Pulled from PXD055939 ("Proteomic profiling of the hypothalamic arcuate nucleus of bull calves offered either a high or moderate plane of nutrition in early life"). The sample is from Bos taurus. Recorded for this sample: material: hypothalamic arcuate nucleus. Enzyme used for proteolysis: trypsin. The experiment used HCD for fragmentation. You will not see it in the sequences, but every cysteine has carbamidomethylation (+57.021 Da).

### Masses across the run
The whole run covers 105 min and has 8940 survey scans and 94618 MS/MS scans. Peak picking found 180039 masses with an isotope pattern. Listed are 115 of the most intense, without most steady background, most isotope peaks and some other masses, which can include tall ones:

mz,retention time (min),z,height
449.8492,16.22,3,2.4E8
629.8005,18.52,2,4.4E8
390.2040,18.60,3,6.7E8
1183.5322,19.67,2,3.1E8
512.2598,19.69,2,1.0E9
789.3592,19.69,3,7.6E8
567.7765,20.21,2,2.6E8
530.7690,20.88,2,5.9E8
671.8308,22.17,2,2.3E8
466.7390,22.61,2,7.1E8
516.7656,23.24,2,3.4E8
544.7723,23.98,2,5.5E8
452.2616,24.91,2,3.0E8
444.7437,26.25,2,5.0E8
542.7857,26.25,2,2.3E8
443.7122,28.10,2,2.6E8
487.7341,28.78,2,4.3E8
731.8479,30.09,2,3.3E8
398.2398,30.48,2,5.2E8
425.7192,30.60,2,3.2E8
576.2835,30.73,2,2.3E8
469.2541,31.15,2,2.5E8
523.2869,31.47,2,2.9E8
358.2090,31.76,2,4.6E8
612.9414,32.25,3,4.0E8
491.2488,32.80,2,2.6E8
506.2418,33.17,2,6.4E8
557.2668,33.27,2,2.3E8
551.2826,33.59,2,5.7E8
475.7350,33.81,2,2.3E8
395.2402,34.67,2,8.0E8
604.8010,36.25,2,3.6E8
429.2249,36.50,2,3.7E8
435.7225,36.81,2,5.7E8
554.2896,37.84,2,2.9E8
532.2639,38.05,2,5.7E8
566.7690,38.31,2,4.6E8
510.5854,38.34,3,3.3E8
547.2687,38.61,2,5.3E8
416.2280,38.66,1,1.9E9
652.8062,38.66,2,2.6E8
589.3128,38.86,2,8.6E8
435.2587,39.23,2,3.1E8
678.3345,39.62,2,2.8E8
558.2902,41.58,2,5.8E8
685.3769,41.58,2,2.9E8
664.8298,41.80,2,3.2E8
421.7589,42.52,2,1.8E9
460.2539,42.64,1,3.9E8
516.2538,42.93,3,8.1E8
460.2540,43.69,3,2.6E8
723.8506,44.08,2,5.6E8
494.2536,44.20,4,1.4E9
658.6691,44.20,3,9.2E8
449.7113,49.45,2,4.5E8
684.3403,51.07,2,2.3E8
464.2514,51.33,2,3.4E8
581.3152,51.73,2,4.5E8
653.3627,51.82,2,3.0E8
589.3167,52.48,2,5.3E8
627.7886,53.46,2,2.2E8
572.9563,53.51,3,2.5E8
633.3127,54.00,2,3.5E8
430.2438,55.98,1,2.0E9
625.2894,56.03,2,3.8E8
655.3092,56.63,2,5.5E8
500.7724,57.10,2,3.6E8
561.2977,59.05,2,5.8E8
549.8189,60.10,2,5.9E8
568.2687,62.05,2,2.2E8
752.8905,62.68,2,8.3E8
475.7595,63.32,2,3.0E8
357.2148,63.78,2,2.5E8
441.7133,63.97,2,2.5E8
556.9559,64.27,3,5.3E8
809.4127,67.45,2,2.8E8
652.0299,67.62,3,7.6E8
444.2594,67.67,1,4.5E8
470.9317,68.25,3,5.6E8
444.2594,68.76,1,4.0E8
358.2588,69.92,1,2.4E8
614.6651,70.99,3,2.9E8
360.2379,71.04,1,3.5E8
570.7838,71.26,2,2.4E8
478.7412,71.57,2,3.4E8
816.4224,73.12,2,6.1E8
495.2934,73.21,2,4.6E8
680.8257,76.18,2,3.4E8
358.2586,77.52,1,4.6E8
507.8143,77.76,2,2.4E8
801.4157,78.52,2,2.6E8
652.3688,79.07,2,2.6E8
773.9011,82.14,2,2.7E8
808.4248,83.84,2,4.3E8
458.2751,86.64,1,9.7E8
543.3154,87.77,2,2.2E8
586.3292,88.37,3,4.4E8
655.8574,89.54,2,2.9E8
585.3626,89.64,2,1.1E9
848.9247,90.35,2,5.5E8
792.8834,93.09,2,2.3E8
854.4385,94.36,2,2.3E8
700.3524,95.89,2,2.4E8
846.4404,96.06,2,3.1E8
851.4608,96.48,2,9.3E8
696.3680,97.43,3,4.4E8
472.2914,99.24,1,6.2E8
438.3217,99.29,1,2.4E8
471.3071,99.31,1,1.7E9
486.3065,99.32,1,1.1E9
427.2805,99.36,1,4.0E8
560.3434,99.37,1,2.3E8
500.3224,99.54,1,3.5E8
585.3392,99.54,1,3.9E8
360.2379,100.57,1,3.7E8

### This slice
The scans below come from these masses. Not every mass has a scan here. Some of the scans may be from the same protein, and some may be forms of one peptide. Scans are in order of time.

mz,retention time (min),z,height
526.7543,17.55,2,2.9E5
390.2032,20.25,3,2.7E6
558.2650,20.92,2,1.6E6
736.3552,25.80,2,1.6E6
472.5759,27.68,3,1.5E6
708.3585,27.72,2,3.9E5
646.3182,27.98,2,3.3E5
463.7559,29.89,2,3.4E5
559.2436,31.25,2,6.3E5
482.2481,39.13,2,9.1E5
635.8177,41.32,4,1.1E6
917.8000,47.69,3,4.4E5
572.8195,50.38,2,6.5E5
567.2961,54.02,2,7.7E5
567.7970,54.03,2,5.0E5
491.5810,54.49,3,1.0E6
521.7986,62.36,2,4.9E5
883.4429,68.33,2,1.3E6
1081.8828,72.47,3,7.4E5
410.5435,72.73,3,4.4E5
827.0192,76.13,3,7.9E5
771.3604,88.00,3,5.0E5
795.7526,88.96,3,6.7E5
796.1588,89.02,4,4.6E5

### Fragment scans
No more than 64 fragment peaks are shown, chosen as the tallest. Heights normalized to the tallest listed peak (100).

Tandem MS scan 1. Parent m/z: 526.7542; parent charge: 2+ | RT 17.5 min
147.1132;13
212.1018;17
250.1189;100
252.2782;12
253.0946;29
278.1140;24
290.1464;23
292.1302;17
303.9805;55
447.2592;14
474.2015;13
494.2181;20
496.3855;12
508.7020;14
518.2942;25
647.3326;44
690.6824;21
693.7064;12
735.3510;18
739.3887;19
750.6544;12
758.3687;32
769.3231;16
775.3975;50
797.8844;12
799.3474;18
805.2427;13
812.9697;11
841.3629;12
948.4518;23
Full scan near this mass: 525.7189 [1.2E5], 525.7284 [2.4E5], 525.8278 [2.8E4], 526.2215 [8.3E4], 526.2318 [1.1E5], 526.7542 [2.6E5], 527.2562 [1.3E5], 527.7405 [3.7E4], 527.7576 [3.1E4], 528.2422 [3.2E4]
Interpretation: NYQEAAASAK, probability 0.99
Source protein: Coiled-coil and C2 domain-containing protein 1B (CC2D1B, F1N7R5)
Fragment assignments: 250.1189 (a2); 775.3975 (y8); 647.3326 (y7); 758.3687 (y8-NH3); 518.2942 (y6); 278.1140 (b2); 292.1302 (internal YQ); 447.2592 (y5); 147.1132 (y1)

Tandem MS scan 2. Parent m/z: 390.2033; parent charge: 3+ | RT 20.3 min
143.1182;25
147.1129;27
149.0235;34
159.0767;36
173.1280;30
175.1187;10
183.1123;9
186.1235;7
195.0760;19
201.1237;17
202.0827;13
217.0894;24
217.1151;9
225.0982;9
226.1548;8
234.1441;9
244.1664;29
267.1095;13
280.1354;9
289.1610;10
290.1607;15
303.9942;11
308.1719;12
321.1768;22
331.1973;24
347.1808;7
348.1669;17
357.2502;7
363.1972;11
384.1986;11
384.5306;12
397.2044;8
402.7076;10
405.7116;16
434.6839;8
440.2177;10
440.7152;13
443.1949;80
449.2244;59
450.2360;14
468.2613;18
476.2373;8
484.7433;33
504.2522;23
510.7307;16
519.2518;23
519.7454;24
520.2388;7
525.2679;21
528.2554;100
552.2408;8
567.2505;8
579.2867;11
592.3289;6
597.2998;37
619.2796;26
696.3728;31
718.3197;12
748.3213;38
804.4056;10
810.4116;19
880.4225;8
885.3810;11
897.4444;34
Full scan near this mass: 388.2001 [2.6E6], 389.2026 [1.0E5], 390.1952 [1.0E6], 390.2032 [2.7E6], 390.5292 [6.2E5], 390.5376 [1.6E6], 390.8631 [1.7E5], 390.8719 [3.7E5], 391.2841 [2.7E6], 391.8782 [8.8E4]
Interpretation: LSASNVEHSPK, probability 0.99
Source protein: MAP7 domain containing 1 (MAP7D1, A0A3Q1LNR7)
Fragment assignments: 528.2554 (y10 2+); 449.2244 (y8 2+); 597.2998 (y5); 159.0767 (internal SA); 897.4444 (y8); 484.7433 (y9 2+); 696.3728 (y6); 173.1280 (a2); 244.1664 (y2); 147.1129 (y1); 519.7454 (y10-NH3 2+); 331.1973 (y3); 519.2518 (y10-H2O 2+); 810.4116 (y7); 468.2613 (y4); 201.1237 (b2); 405.7116 (y7 2+); 267.1095 (internal EH); 202.0827 (internal SN); 440.7152 (y8-NH3 2+); 384.5306 (precursor-NH3 3+); 384.1986 (precursor-H2O 3+); 579.2867 (y5-H2O); 440.2177 (y8-H2O 2+); 225.0982 (internal HS); 183.1123 (b2-H2O); 226.1548 (y2-H2O); 880.4225 (y8-NH3); 476.2373 (y9-NH3 2+)
Apparently also in the isolation window: LGIHEDSQNR (3+), giving 175.1187 (y1); 289.1610 (y2); 504.2522 (y4); 619.2796 (y5); 748.3213 (y6); 885.3810 (y7)

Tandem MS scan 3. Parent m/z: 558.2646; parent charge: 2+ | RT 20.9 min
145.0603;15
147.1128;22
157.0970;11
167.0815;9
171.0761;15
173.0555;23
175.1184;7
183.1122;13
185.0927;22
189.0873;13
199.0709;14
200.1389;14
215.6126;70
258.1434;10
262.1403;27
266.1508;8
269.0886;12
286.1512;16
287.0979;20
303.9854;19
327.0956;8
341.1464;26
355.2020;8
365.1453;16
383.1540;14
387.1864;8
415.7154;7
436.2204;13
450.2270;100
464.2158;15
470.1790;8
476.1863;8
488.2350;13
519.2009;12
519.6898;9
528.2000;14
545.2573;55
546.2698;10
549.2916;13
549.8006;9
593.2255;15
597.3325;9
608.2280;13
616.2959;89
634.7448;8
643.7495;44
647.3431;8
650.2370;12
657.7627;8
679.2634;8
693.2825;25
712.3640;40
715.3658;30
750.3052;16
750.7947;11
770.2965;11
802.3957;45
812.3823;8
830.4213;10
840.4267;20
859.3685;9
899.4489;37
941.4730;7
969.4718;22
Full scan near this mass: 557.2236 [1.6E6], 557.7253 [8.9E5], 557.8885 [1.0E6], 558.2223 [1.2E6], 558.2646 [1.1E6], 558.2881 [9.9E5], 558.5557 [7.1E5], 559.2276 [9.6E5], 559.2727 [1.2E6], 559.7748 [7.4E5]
Interpretation: ESPSVAGPEDK, probability 0.99
Source protein: MAP7 domain containing 1 (MAP7D1, A0A3Q1LNR7)
Fragment assignments: 450.2270 (y9 2+); 616.2959 (y6); 545.2573 (y5); 802.3957 (y8); 899.4489 (y9); 715.3658 (y7); 262.1403 (y2); 147.1128 (y1); 199.0709 (b2-H2O); 383.1540 (b4-H2O); 189.0873 (a2); 488.2350 (y4); 258.1434 (internal SVA)

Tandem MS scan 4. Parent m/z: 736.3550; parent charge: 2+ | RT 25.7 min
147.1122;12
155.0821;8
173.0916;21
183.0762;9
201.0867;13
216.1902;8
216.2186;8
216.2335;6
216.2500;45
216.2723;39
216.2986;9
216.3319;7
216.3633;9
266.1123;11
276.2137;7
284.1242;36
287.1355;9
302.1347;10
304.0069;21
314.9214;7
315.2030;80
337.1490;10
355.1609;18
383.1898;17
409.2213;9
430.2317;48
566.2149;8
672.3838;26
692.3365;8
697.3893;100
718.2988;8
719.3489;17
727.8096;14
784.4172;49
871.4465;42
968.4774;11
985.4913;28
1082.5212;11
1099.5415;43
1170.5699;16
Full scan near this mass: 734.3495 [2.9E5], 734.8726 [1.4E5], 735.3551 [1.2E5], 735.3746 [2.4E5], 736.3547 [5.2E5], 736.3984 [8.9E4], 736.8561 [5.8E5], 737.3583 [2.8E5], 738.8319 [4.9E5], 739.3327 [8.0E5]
Interpretation: EATANNSSPGIDPAK, probability 0.99
Source protein: MAP7 domain containing 1 (MAP7D1, A0A3Q1LNR7)
Fragment assignments: 697.3893 (y7); 315.2030 (y3); 784.4172 (y8); 430.2317 (y4); 1099.5415 (y11); 871.4465 (y9); 284.1242 (b3-H2O); 985.4913 (y10); 173.0916 (a2); 355.1609 (b4-H2O); 383.1898 (internal PGID); 1170.5699 (y12); 201.0867 (b2); 147.1122 (y1); 968.4774 (y10-NH3); 1082.5212 (y11-NH3); 302.1347 (b3); 183.0762 (b2-H2O); 287.1355 (internal TAN); 155.0821 (internal PG)

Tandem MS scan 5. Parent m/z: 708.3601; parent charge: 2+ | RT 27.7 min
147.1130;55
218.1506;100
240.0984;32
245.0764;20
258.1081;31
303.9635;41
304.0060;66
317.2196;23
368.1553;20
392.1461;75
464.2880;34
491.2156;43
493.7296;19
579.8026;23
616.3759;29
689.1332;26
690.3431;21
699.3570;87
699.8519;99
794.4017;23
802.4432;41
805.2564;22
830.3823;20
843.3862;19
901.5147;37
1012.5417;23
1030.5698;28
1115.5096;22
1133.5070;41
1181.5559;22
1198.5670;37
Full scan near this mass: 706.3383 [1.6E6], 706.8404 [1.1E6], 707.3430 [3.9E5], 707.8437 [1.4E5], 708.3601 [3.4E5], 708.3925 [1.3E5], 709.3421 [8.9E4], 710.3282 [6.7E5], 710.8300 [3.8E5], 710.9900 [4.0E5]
Interpretation: EQQEVADRLEAK, probability 0.99
Source protein: Serine hydrolase RBBP9 (RBBP9, A0AAA9SZ65)
Fragment assignments: 218.1506 (y2); 699.8519 (precursor-NH3 2+); 699.3570 (precursor-H2O 2+); 147.1130 (y1); 802.4432 (y7); 1198.5670 (b10); 901.5147 (y8); 240.0984 (b2-H2O); 258.1081 (b2); 616.3759 (y5); 1030.5698 (y9); 579.8026 (y10 2+); 1012.5417 (y9-H2O); 1181.5559 (b10-NH3); 368.1553 (b3-H2O)

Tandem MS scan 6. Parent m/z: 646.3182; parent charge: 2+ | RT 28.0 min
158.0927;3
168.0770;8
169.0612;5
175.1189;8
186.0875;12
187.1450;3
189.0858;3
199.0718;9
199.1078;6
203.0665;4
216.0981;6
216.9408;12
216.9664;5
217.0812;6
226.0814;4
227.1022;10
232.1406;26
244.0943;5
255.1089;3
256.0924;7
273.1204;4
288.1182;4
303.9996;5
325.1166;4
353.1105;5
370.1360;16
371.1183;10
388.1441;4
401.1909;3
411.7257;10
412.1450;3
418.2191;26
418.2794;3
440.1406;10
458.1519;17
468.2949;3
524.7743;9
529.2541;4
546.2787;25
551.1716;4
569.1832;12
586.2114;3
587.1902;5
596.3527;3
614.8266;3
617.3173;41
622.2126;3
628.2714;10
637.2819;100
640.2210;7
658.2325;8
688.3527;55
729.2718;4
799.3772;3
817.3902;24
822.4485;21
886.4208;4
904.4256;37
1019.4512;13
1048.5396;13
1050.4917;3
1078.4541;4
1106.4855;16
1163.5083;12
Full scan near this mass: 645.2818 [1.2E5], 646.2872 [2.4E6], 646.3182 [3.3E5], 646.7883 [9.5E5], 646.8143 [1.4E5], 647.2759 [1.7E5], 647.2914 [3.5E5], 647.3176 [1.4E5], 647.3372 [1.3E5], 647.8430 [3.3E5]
Interpretation: NEPEPEQPVPR, probability 0.90
Source protein: BR serine/threonine kinase 2 (BRSK2, A0AAA9SHN8)
Fragment assignments: 822.4485 (y7); 1048.5396 (y9); 411.7257 (y7 2+); 524.7743 (y9 2+); 175.1189 (y1); 216.0981 (a2); 244.0943 (b2); 226.0814 (b2-H2O); 468.2949 (y4); 158.0927 (y1-NH3); 596.3527 (y5)
Apparently also in the isolation window: QGSDSEAAQWGR (2+), giving 186.0875 (b2); 232.1406 (y2); 273.1204 (b3); 388.1441 (b4); 418.2191 (y3); 546.2787 (y4); 617.3173 (y5); 688.3527 (y6); 817.3902 (y7); 904.4256 (y8); 1019.4512 (y9); 1106.4855 (y10); 1163.5083 (y11)

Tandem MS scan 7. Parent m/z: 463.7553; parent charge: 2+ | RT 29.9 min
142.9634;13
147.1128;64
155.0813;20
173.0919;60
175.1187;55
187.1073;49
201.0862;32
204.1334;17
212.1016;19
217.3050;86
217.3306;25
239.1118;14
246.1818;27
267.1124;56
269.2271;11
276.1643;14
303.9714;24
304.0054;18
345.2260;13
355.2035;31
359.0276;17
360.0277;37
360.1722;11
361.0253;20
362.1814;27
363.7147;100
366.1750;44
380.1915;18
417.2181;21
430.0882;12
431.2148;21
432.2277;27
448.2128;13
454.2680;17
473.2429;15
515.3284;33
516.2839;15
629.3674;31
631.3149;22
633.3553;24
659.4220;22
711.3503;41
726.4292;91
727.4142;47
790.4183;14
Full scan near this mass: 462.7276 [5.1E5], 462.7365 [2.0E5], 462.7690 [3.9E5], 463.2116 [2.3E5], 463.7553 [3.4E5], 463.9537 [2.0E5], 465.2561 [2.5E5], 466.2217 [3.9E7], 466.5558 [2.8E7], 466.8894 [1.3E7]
Interpretation: AEPNGLAVR, probability 0.70
Source protein: non-specific serine/threonine protein kinase (WNK1, E1BN63), if the peptide is right
Fragment assignments: 363.7147 (y7 2+); 726.4292 (y7); 173.0919 (a2); 175.1187 (y1); 515.3284 (y5); 201.0862 (b2); 629.3674 (y6); 355.2035 (y7-NH3 2+); 345.2260 (y3)

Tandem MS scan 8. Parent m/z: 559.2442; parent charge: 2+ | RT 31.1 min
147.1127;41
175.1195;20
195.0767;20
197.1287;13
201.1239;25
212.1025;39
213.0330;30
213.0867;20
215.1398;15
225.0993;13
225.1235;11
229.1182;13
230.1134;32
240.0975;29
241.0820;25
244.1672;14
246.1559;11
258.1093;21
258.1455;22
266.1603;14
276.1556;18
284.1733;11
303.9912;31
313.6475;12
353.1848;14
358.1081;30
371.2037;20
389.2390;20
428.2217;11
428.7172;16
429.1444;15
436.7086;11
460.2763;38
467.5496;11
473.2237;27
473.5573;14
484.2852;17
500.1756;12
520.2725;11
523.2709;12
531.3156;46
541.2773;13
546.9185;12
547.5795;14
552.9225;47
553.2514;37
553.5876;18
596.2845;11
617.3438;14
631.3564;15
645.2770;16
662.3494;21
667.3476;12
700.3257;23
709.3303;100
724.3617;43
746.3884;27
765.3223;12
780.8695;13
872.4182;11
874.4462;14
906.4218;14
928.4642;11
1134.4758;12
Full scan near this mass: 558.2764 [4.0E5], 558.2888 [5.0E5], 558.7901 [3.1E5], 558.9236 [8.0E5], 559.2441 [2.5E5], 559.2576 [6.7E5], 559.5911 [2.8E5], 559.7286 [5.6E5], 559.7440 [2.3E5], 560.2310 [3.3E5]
Interpretation: DDYGFSGTQK, probability 0.90
Source protein: non-specific serine/threonine protein kinase (WNK1, E1BN63)
Fragment assignments: 724.3617 (y7); 147.1127 (y1); 258.1455 (y2-NH3); 667.3476 (y6); 520.2725 (y5)

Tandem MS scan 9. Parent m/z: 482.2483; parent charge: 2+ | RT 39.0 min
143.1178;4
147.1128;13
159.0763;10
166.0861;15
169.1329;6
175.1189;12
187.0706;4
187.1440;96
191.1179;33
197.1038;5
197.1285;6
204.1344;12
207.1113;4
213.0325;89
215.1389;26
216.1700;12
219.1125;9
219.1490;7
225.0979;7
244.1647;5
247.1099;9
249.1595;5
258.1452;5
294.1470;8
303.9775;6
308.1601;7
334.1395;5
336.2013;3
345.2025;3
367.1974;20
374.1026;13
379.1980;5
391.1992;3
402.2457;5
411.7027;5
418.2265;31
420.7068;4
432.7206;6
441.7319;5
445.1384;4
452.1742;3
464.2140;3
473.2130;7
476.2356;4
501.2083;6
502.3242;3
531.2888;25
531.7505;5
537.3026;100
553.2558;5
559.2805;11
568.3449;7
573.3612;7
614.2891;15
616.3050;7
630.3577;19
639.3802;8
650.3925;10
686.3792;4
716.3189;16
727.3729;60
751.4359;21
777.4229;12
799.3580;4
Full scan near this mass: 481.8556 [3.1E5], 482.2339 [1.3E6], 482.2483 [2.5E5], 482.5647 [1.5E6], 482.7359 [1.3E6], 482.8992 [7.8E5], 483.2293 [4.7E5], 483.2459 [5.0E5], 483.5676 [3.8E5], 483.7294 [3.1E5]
Interpretation: DAFVEQVR, probability 0.90
Source protein: non-specific serine/threonine protein kinase (WNK1, E1BN63)
Fragment assignments: 531.2888 (y4); 630.3577 (y5); 777.4229 (y6); 175.1189 (y1); 159.0763 (a2); 334.1395 (b3); 402.2457 (y3); 187.0706 (b2)

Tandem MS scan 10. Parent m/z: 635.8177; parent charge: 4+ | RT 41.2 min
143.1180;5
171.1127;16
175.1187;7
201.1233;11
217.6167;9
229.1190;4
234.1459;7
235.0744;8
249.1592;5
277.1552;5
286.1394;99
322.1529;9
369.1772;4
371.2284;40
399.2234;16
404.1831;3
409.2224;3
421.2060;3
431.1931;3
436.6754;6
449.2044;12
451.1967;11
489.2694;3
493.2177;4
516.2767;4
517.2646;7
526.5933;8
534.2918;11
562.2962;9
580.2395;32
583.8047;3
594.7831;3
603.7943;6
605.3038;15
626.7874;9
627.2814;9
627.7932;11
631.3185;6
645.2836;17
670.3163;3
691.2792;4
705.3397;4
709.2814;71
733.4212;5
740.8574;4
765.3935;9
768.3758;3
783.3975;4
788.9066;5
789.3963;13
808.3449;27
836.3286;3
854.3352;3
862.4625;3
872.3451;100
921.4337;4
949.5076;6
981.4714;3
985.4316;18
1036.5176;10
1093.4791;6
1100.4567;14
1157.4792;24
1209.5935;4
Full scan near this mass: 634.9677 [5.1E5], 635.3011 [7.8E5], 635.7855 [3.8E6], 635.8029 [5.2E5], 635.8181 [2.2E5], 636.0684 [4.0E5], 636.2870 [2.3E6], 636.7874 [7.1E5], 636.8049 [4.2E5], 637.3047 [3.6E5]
Interpretation: SLHAVEGAPTPAAEPSSGLHGAAEQR, probability 0.90
Source protein: IQ motif and Sec7 domain ArfGEF 1 (IQSEC1, A0AAA9TXB2)
Fragment assignments: 605.3038 (y12 2+); 789.3963 (y16 2+); 201.1233 (b2); 765.3935 (b8); 526.5933 (y16 3+); 175.1187 (y1); 631.3185 (y6); 740.8574 (y15 2+); 1209.5935 (y12); 705.3397 (y14 2+); 768.3758 (y7); 409.2224 (b4)
Apparently also in the isolation window: LGDLYEEEM[Oxidation]R (2+), giving 171.1127 (b2); 286.1394 (b3); 322.1529 (y2); 399.2234 (b4); 451.1967 (y3); 580.2395 (y4); 709.2814 (y5); 872.3451 (y6); 985.4316 (y7); 1100.4567 (y8); 1157.4792 (y9)

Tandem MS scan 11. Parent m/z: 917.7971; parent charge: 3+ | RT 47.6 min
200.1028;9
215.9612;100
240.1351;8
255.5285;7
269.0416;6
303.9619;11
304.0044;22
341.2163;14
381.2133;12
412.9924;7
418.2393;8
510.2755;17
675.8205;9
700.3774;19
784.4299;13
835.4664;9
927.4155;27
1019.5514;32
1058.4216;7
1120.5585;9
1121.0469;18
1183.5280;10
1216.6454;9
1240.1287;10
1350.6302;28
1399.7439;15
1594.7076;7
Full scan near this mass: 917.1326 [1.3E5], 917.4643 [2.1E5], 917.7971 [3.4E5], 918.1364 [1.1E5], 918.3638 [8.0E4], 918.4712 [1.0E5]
Interpretation: ASDEREPAAPASPAPSPVPSPTPAQPPK as its M+2 isotope, probability 0.60
Source protein: MAP7 domain containing 1 (MAP7D1, A0A3Q1LNR7), if the peptide is right
Fragment assignments: 1019.5514 (y10); 1350.6302 (b14); 927.4155 (b9); 700.3774 (y14 2+); 510.2755 (y10 2+); 1399.7439 (y14); 341.2163 (y3); 784.4299 (y16 2+); 381.2133 (internal PSPV); 200.1028 (internal AQ); 835.4664 (y8); 675.8205 (b14 2+); 418.2393 (y8 2+); 240.1351 (internal PAA)

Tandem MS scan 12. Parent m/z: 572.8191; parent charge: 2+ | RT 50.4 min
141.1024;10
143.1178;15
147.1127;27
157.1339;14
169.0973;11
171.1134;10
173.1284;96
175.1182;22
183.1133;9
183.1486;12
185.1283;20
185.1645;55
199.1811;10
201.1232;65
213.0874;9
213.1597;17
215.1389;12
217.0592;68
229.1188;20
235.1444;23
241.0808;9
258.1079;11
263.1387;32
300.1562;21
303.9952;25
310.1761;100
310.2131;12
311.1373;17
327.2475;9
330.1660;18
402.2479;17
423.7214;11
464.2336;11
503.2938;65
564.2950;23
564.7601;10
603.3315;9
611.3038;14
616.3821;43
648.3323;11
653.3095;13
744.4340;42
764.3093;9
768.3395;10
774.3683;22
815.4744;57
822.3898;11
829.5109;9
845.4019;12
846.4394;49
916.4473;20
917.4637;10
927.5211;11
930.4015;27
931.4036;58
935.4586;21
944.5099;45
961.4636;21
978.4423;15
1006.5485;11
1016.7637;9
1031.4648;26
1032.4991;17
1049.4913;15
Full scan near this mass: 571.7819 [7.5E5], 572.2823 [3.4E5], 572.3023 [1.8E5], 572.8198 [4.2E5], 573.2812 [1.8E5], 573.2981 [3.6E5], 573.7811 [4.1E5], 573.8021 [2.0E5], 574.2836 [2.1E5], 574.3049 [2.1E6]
Interpretation: SLEAQITQVR, probability 0.99
Source protein: Coiled-coil and C2 domain-containing protein 1B (CC2D1B, F1N7R5)
Fragment assignments: 173.1284 (a2); 201.1232 (b2); 503.2938 (y4); 815.4744 (y7); 944.5099 (y8); 616.3821 (y5); 744.4340 (y6); 175.1182 (y1); 330.1660 (b3); 402.2479 (y3); 183.1133 (b2-H2O)
Apparently also in the isolation window: IDAAYFETSK (2+), giving 147.1127 (y1); 229.1188 (b2); 300.1562 (b3); 464.2336 (y4); 611.3038 (y5); 774.3683 (y6); 845.4019 (y7); 916.4473 (y8); 1031.4648 (y9)

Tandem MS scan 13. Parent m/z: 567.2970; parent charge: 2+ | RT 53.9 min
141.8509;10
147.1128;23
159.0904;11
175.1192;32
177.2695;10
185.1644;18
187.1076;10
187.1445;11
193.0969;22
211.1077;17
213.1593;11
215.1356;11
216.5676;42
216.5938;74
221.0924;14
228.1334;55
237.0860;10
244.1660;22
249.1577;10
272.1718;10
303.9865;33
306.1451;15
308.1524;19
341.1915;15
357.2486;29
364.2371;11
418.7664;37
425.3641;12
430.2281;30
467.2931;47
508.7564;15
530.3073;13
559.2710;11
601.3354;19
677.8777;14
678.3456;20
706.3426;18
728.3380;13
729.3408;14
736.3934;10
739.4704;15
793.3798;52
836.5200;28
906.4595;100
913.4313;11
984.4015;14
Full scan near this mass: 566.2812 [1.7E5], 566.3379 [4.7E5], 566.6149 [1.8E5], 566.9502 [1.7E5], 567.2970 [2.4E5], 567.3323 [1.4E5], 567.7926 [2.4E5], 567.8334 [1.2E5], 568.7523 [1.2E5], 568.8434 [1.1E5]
Interpretation: VQLSFEGPEK, probability 0.99
Source protein: IQ motif and Sec7 domain ArfGEF 1 (IQSEC1, A0AAA9TXB2)
Fragment assignments: 906.4595 (y8); 228.1334 (b2); 793.3798 (y7); 430.2281 (y4); 147.1128 (y1); 706.3426 (y6); 211.1077 (b2-NH3); 508.7564 (y9-H2O 2+); 559.2710 (y5)

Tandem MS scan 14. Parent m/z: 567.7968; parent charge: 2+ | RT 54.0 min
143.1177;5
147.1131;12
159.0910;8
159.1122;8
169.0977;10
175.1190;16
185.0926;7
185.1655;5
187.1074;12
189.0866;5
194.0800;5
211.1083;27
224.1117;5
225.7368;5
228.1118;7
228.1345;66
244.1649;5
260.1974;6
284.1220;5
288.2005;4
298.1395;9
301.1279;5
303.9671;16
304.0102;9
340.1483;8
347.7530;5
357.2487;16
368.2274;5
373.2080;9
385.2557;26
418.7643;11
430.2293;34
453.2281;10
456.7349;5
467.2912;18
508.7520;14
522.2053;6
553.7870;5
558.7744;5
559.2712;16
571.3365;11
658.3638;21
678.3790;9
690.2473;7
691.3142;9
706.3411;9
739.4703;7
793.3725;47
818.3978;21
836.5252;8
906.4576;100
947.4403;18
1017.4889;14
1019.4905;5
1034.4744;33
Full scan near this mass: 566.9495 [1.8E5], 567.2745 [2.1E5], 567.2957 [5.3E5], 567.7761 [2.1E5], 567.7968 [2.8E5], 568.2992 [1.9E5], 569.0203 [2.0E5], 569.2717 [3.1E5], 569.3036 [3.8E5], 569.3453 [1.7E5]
Interpretation: VQLSFEGPEK as its M+1 isotope, probability 0.99
Source protein: IQ motif and Sec7 domain ArfGEF 1 (IQSEC1, A0AAA9TXB2)
Fragment assignments: 906.4576 (y8); 228.1345 (b2); 793.3725 (y7); 430.2293 (y4); 211.1083 (b2-NH3); 559.2712 (y5); 1017.4889 (y9-NH3); 508.7520 (y9-H2O 2+); 147.1131 (y1); 373.2080 (y3); 706.3411 (y6); 284.1220 (internal EGP)

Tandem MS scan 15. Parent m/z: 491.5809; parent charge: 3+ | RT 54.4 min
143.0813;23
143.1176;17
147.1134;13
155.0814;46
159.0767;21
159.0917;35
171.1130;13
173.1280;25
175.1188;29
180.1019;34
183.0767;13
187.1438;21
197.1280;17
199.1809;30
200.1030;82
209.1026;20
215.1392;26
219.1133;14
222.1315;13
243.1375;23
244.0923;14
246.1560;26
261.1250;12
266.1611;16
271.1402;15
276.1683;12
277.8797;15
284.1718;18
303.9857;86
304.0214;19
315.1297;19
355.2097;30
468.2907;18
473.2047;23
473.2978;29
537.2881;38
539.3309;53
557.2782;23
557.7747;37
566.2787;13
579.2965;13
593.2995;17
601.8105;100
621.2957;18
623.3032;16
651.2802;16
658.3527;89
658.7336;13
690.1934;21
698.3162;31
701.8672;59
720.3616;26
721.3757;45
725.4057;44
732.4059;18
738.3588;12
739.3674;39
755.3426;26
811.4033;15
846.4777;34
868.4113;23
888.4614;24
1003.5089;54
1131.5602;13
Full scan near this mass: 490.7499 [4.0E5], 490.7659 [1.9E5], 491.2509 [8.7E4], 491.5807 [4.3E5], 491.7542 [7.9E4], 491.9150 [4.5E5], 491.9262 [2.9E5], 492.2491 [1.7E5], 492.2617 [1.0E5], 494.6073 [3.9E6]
Interpretation: AGAAAQDYWALAHK, probability 0.99
Source protein: IQ motif and Sec7 domain ArfGEF 1 (IQSEC1, A0AAA9TXB2)
Fragment assignments: 601.8105 (y10 2+); 200.1030 (b3); 1003.5089 (y8); 539.3309 (y5); 725.4057 (y6); 557.7747 (y9-NH3 2+); 159.0917 (imm. W); 355.2097 (y3); 888.4614 (y7); 557.2782 (y9-H2O 2+); 315.1297 (internal AQD); 284.1718 (y2); 468.2907 (y4); 593.2995 (y10-NH3 2+); 266.1611 (y2-H2O); 271.1402 (b4); 1131.5602 (y9); 147.1134 (y1); 566.2787 (y9 2+)

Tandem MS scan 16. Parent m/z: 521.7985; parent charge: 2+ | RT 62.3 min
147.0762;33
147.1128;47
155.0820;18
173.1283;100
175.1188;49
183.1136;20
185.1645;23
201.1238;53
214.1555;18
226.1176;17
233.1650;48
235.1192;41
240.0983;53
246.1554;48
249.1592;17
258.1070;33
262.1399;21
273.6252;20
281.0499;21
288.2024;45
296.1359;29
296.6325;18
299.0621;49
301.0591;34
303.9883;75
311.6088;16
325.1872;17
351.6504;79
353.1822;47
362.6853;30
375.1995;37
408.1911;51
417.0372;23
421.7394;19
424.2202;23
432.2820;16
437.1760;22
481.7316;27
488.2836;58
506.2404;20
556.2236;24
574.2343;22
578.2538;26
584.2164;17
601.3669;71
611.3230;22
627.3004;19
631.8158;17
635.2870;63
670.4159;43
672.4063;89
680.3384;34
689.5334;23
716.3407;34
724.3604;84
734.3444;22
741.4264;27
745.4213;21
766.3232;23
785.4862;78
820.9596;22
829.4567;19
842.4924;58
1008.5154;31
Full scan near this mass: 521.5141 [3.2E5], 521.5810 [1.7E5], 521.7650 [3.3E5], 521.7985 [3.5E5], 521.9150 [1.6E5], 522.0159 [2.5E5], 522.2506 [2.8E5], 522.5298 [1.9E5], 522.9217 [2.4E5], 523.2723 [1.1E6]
Interpretation: EQLALLEAR, probability 0.99
Source protein: Coiled-coil and C2 domain-containing protein 1B (CC2D1B, F1N7R5)
Fragment assignments: 672.4063 (y6); 785.4862 (y7); 601.3669 (y5); 488.2836 (y4); 240.0983 (b2-H2O); 175.1188 (y1); 246.1554 (y2); 353.1822 (b3-H2O); 375.1995 (y3); 258.1070 (b2); 424.2202 (b4-H2O)

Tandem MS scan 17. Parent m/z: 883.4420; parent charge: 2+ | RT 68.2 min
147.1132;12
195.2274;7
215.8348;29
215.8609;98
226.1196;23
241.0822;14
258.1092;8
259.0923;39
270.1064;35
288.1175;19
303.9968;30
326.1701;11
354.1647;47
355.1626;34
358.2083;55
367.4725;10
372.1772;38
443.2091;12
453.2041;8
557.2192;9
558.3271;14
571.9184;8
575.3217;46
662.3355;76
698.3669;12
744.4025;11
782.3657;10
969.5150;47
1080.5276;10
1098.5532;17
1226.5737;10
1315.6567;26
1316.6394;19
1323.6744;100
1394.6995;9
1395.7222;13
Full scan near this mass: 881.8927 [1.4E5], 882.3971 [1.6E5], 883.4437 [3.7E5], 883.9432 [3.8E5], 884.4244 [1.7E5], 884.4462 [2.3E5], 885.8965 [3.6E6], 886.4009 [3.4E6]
Interpretation: EELAPQEPQWSLPNK, probability 0.99
Source protein: MAP7 domain containing 1 (MAP7D1, A0A3Q1LNR7)
Fragment assignments: 1323.6744 (y11); 662.3355 (y11 2+); 358.2083 (y3); 969.5150 (y8); 354.1647 (b3-H2O); 259.0923 (b2); 372.1772 (b3); 355.1626 (internal PQE); 226.1196 (internal PQ); 1098.5532 (y9); 241.0822 (b2-H2O); 558.3271 (y5); 147.1132 (y1); 443.2091 (b4); 744.4025 (y6); 1080.5276 (y9-H2O); 1394.6995 (y12); 258.1092 (internal QE)

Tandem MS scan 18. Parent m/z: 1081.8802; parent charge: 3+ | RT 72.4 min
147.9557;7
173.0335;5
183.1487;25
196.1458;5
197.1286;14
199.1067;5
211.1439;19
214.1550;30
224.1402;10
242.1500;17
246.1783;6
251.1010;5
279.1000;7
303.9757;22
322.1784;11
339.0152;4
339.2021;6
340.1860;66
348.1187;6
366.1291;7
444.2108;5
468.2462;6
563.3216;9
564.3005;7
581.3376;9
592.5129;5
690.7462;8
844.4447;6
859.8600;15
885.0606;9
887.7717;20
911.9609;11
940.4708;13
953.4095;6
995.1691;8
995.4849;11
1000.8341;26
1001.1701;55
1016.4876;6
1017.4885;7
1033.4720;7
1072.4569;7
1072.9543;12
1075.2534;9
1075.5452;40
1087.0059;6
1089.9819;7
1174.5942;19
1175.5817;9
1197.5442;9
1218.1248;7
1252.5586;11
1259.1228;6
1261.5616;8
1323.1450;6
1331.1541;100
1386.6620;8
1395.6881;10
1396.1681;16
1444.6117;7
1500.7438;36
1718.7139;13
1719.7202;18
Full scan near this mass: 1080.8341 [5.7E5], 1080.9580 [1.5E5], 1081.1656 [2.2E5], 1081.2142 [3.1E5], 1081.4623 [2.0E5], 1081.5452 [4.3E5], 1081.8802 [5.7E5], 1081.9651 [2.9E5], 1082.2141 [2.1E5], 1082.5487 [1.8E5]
Interpretation: QLPLEPESPSELVGPRPAPQQEESPSSEVK as its M+2 isotope, probability 0.90
Source protein: MAP7 domain containing 1 (MAP7D1, A0A3Q1LNR7)
Fragment assignments: 1331.1541 (y25 2+); 340.1860 (internal PLE); 1001.1701 (y28 3+ 13C); 1075.5452 (precursor-NH3 3+); 1500.7438 (y28 2+); 214.1550 (a2); 1000.8341 (y28 3+); 1174.5942 (y22 2+); 242.1500 (b2); 911.9609 (y17 2+); 322.1784 (b3-NH3); 224.1402 (b2-H2O); 1395.6881 (y26 2+); 563.3216 (b5-H2O); 581.3376 (b5); 1386.6620 (y26-H2O 2+); 1218.1248 (y23 2+); 564.3005 (b5-NH3); 246.1783 (y2); 339.2021 (b3)

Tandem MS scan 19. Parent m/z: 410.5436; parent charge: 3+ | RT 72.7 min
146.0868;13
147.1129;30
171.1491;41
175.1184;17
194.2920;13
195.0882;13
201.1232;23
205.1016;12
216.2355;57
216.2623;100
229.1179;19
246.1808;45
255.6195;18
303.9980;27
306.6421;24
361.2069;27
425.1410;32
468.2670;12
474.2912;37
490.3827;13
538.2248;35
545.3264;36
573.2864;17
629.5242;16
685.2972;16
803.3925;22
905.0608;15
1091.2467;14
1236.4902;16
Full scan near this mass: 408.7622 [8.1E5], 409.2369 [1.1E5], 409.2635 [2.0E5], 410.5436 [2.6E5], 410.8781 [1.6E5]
Interpretation: DDHGLFALDVK, probability 0.99
Source protein: Protocadherin 17 (PCDH17, A0A3Q1LYJ3)
Fragment assignments: 246.1808 (y2); 474.2912 (y4); 545.3264 (y5); 538.2248 (b5); 425.1410 (b4); 147.1129 (y1); 361.2069 (y3); 685.2972 (b6)

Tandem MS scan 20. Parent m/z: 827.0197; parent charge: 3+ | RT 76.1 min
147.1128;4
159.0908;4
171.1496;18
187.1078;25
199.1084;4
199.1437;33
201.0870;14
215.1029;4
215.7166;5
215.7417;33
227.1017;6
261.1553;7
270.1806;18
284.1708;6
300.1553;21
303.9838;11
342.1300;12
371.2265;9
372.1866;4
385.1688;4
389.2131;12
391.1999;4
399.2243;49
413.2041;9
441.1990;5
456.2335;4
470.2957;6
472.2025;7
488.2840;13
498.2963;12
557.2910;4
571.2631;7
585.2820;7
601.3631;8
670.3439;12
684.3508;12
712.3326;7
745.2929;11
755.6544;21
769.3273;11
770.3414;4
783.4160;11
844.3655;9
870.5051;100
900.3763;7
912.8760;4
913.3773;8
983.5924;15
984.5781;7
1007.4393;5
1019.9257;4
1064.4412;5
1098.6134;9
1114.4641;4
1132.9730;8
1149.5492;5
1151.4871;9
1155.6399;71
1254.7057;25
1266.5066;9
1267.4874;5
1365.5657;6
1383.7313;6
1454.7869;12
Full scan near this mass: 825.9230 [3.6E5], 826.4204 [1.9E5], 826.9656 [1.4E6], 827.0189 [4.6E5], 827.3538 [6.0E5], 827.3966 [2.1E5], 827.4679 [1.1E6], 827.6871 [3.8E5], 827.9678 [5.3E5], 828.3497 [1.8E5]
Interpretation: DVPEDVAQEMVDSGYVCEGDHK, probability 0.90
Source protein: non-specific serine/threonine protein kinase (WNK1, E1BN63)
Fragment assignments: 187.1078 (a2); 755.6544 (y20 3+); 745.2929 (y6); 1151.4871 (y10); 1266.5066 (y11); 844.3655 (y7); 413.2041 (a4); 913.3773 (y16 2+ 13C); 1132.9730 (y20 2+); 1365.5657 (y12); 284.1708 (y2); 1064.4412 (y9); 441.1990 (b4); 1007.4393 (y8); 912.8760 (y16 2+); 147.1128 (y1); 1019.9257 (y18 2+); 1114.4641 (b10); 215.1029 (b2)
Apparently also in the isolation window: VVAEVGDIPTALVQNK (2+), giving 199.1437 (b2); 261.1553 (y2); 270.1806 (b3); 389.2131 (y3); 399.2243 (b4); 488.2840 (y4); 601.3631 (y5); 670.3439 (b7); 870.5051 (y8); 983.5924 (y9); 1098.6134 (y10); 1155.6399 (y11); 1254.7057 (y12); 1454.7869 (y14)

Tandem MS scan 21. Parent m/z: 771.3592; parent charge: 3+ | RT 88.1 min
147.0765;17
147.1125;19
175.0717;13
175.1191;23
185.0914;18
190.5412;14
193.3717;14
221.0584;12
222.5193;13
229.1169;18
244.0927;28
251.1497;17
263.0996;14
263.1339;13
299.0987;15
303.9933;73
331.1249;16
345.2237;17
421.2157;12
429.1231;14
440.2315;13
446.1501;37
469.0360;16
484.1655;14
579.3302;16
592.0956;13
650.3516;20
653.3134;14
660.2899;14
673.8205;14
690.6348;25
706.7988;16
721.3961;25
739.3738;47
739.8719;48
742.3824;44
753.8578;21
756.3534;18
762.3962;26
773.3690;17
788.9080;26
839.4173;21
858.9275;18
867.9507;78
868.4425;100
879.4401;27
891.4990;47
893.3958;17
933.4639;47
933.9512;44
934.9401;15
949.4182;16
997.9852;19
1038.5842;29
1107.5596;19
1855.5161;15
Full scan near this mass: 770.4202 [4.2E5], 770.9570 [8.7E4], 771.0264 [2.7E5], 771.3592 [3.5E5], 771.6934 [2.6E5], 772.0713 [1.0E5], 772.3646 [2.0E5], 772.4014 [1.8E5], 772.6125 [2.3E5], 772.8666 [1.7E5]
Interpretation: DSNEMGTVLEQLDHPGQDLGR as its M+1 isotope, probability 0.99
Source protein: Protocadherin 17 (PCDH17, A0A3Q1LYJ3)
Fragment assignments: 867.9507 (y16 2+); 739.8719 (y13 2+ 13C); 933.4639 (y17 2+); 739.3738 (y13 2+); 742.3824 (y7); 446.1501 (b4); 879.4401 (y8); 788.9080 (y14 2+); 175.1191 (y1); 839.4173 (y15 2+); 997.9852 (y18 2+); 1107.5596 (y10); 858.9275 (y16-H2O 2+); 345.2237 (y3); 331.1249 (internal SNE); 299.0987 (b3-H2O); 673.8205 (y12-H2O 2+); 429.1231 (b4-NH3); 175.0717 (a2); 440.2315 (y8 2+)

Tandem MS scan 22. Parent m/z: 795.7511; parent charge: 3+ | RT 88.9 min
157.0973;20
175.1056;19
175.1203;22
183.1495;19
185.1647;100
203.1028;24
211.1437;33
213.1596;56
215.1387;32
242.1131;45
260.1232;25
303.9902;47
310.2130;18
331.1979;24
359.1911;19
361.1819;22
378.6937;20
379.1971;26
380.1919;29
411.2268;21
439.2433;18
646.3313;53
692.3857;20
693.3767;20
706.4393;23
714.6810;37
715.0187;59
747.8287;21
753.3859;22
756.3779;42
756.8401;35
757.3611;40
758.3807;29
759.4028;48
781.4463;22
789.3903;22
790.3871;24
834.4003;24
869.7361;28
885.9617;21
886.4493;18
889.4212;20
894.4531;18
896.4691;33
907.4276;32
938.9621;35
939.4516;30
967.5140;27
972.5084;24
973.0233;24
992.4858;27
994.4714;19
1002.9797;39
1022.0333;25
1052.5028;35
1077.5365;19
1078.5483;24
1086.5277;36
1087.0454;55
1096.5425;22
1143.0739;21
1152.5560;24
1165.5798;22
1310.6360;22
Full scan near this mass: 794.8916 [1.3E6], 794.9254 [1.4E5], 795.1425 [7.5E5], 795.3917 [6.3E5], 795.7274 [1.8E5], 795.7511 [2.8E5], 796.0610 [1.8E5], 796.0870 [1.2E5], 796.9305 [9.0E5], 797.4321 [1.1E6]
Interpretation: VLENSAPHLLDVEADSGLLYTK as its M+1 isotope, probability 0.90
Source protein: Protocadherin 17 (PCDH17, A0A3Q1LYJ3)
Fragment assignments: 185.1647 (a2); 213.1596 (b2); 1086.5277 (y20 2+); 896.4691 (y8); 967.5140 (y9); 1022.0333 (y19 2+); 1078.5483 (y10-H2O); 1310.6360 (y12); 781.4463 (y7); 1096.5425 (y10); 411.2268 (y3); 885.9617 (y16 2+); 1143.0739 (y21 2+); 1077.5365 (y20-H2O 2+)

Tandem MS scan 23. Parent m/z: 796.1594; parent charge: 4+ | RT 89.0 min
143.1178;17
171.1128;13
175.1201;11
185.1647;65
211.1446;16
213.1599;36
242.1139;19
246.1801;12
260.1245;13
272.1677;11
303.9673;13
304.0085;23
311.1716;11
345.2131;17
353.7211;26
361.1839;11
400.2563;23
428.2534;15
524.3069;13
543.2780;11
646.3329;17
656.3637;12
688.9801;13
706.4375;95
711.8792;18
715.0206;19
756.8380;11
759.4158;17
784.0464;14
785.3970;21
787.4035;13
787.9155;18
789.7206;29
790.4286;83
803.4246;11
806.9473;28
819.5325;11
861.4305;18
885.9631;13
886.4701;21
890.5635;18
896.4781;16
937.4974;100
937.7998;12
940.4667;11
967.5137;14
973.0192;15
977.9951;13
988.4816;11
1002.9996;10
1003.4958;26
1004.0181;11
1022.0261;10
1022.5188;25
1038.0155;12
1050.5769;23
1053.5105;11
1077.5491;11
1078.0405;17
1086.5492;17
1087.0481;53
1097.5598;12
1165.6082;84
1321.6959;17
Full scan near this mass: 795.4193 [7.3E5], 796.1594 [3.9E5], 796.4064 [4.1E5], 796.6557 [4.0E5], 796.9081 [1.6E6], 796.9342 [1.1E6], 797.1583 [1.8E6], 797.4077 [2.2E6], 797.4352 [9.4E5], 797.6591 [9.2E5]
Interpretation: SKSSSYRVLEN[Deamidated]SAPHLLDVEADSGLLYTK as its M+1 isotope, probability 0.45 / SKSSSYRVLENSAPHLLDVEADSGLLYTK as its M+2 isotope, probability 0.15
Source protein: Protocadherin 17 (PCDH17, A0A3Q1LYJ3), if the peptide is right
Fragment assignments for the first candidate: 1087.0481 (y20 2+); 1022.5188 (y19 2+); 886.4701 (y16 2+ 13C); 1078.0405 (y20-H2O 2+); 896.4781 (y8); 967.5137 (y9); 524.3069 (y4); 885.9631 (y16 2+)

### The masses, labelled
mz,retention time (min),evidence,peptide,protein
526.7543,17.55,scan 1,NYQEAAASAK,CC2D1B
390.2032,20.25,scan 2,LSASNVEHSPK,MAP7D1
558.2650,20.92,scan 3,ESPSVAGPEDK,MAP7D1
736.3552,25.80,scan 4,EATANNSSPGIDPAK,MAP7D1
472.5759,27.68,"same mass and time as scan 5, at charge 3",EQQEVADRLEAK,RBBP9
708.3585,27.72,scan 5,EQQEVADRLEAK,RBBP9
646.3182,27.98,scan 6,NEPEPEQPVPR,BRSK2
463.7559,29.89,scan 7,AEPNGLAVR (uncertain),"WNK1, if the peptide is right"
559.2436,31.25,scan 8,DDYGFSGTQK,WNK1
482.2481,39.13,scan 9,DAFVEQVR,WNK1
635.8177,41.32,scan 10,SLHAVEGAPTPAAEPSSGLHGAAEQR,IQSEC1
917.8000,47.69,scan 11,ASDEREPAAPASPAPSPVPSPTPAQPPK as its M+2 isotope (uncertain),"MAP7D1, if the peptide is right"
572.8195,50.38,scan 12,SLEAQITQVR,CC2D1B
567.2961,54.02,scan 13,VQLSFEGPEK,IQSEC1
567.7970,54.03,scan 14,VQLSFEGPEK as its M+1 isotope,IQSEC1
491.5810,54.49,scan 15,AGAAAQDYWALAHK,IQSEC1
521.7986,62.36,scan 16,EQLALLEAR,CC2D1B
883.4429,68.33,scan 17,EELAPQEPQWSLPNK,MAP7D1
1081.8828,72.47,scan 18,QLPLEPESPSELVGPRPAPQQEESPSSEVK as its M+2 isotope,MAP7D1
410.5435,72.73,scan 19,DDHGLFALDVK,PCDH17
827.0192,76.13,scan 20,DVPEDVAQEMVDSGYVCEGDHK,WNK1
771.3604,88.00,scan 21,DSNEMGTVLEQLDHPGQDLGR as its M+1 isotope,PCDH17
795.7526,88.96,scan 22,VLENSAPHLLDVEADSGLLYTK as its M+1 isotope,PCDH17
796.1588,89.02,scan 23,SKSSSYRVLEN[Deamidated]SAPHLLDVEADSGLLYTK as its M+1 isotope (only a guess),"PCDH17, if the peptide is right"

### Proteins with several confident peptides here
- Scans 1, 12 and 16: 3 peptides of Coiled-coil and C2 domain-containing protein 1B (CC2D1B, F1N7R5). These scans cover residues 175-184, 538-546 and 575-584 of its 861 residues.
- Scans 2, 3, 4, 17 and 18: 5 peptides of MAP7 domain containing 1 (MAP7D1, A0A3Q1LNR7). These scans cover residues 65-94, 453-463, 517-527, 831-845 and 857-871 of its 934 residues. Scan 11 may belong here too.
- Scans 8, 9 and 20: 3 peptides of non-specific serine/threonine protein kinase (WNK1, E1BN63). These scans cover residues 536-557, 1187-1194 and 1225-1234 of its 2379 residues. Scan 7 may belong here too.
- Scans 10, 13, 14 and 15: 3 peptides of IQ motif and Sec7 domain ArfGEF 1 (IQSEC1, A0AAA9TXB2). These scans cover residues 309-318, 396-421 and 466-479 of its 1243 residues.
- Scans 19, 21 and 22: 3 peptides of Protocadherin 17 (PCDH17, A0A3Q1LYJ3). These scans cover residues 68-89, 176-186 and 1112-1132 of its 1161 residues. Scan 23 may belong here too.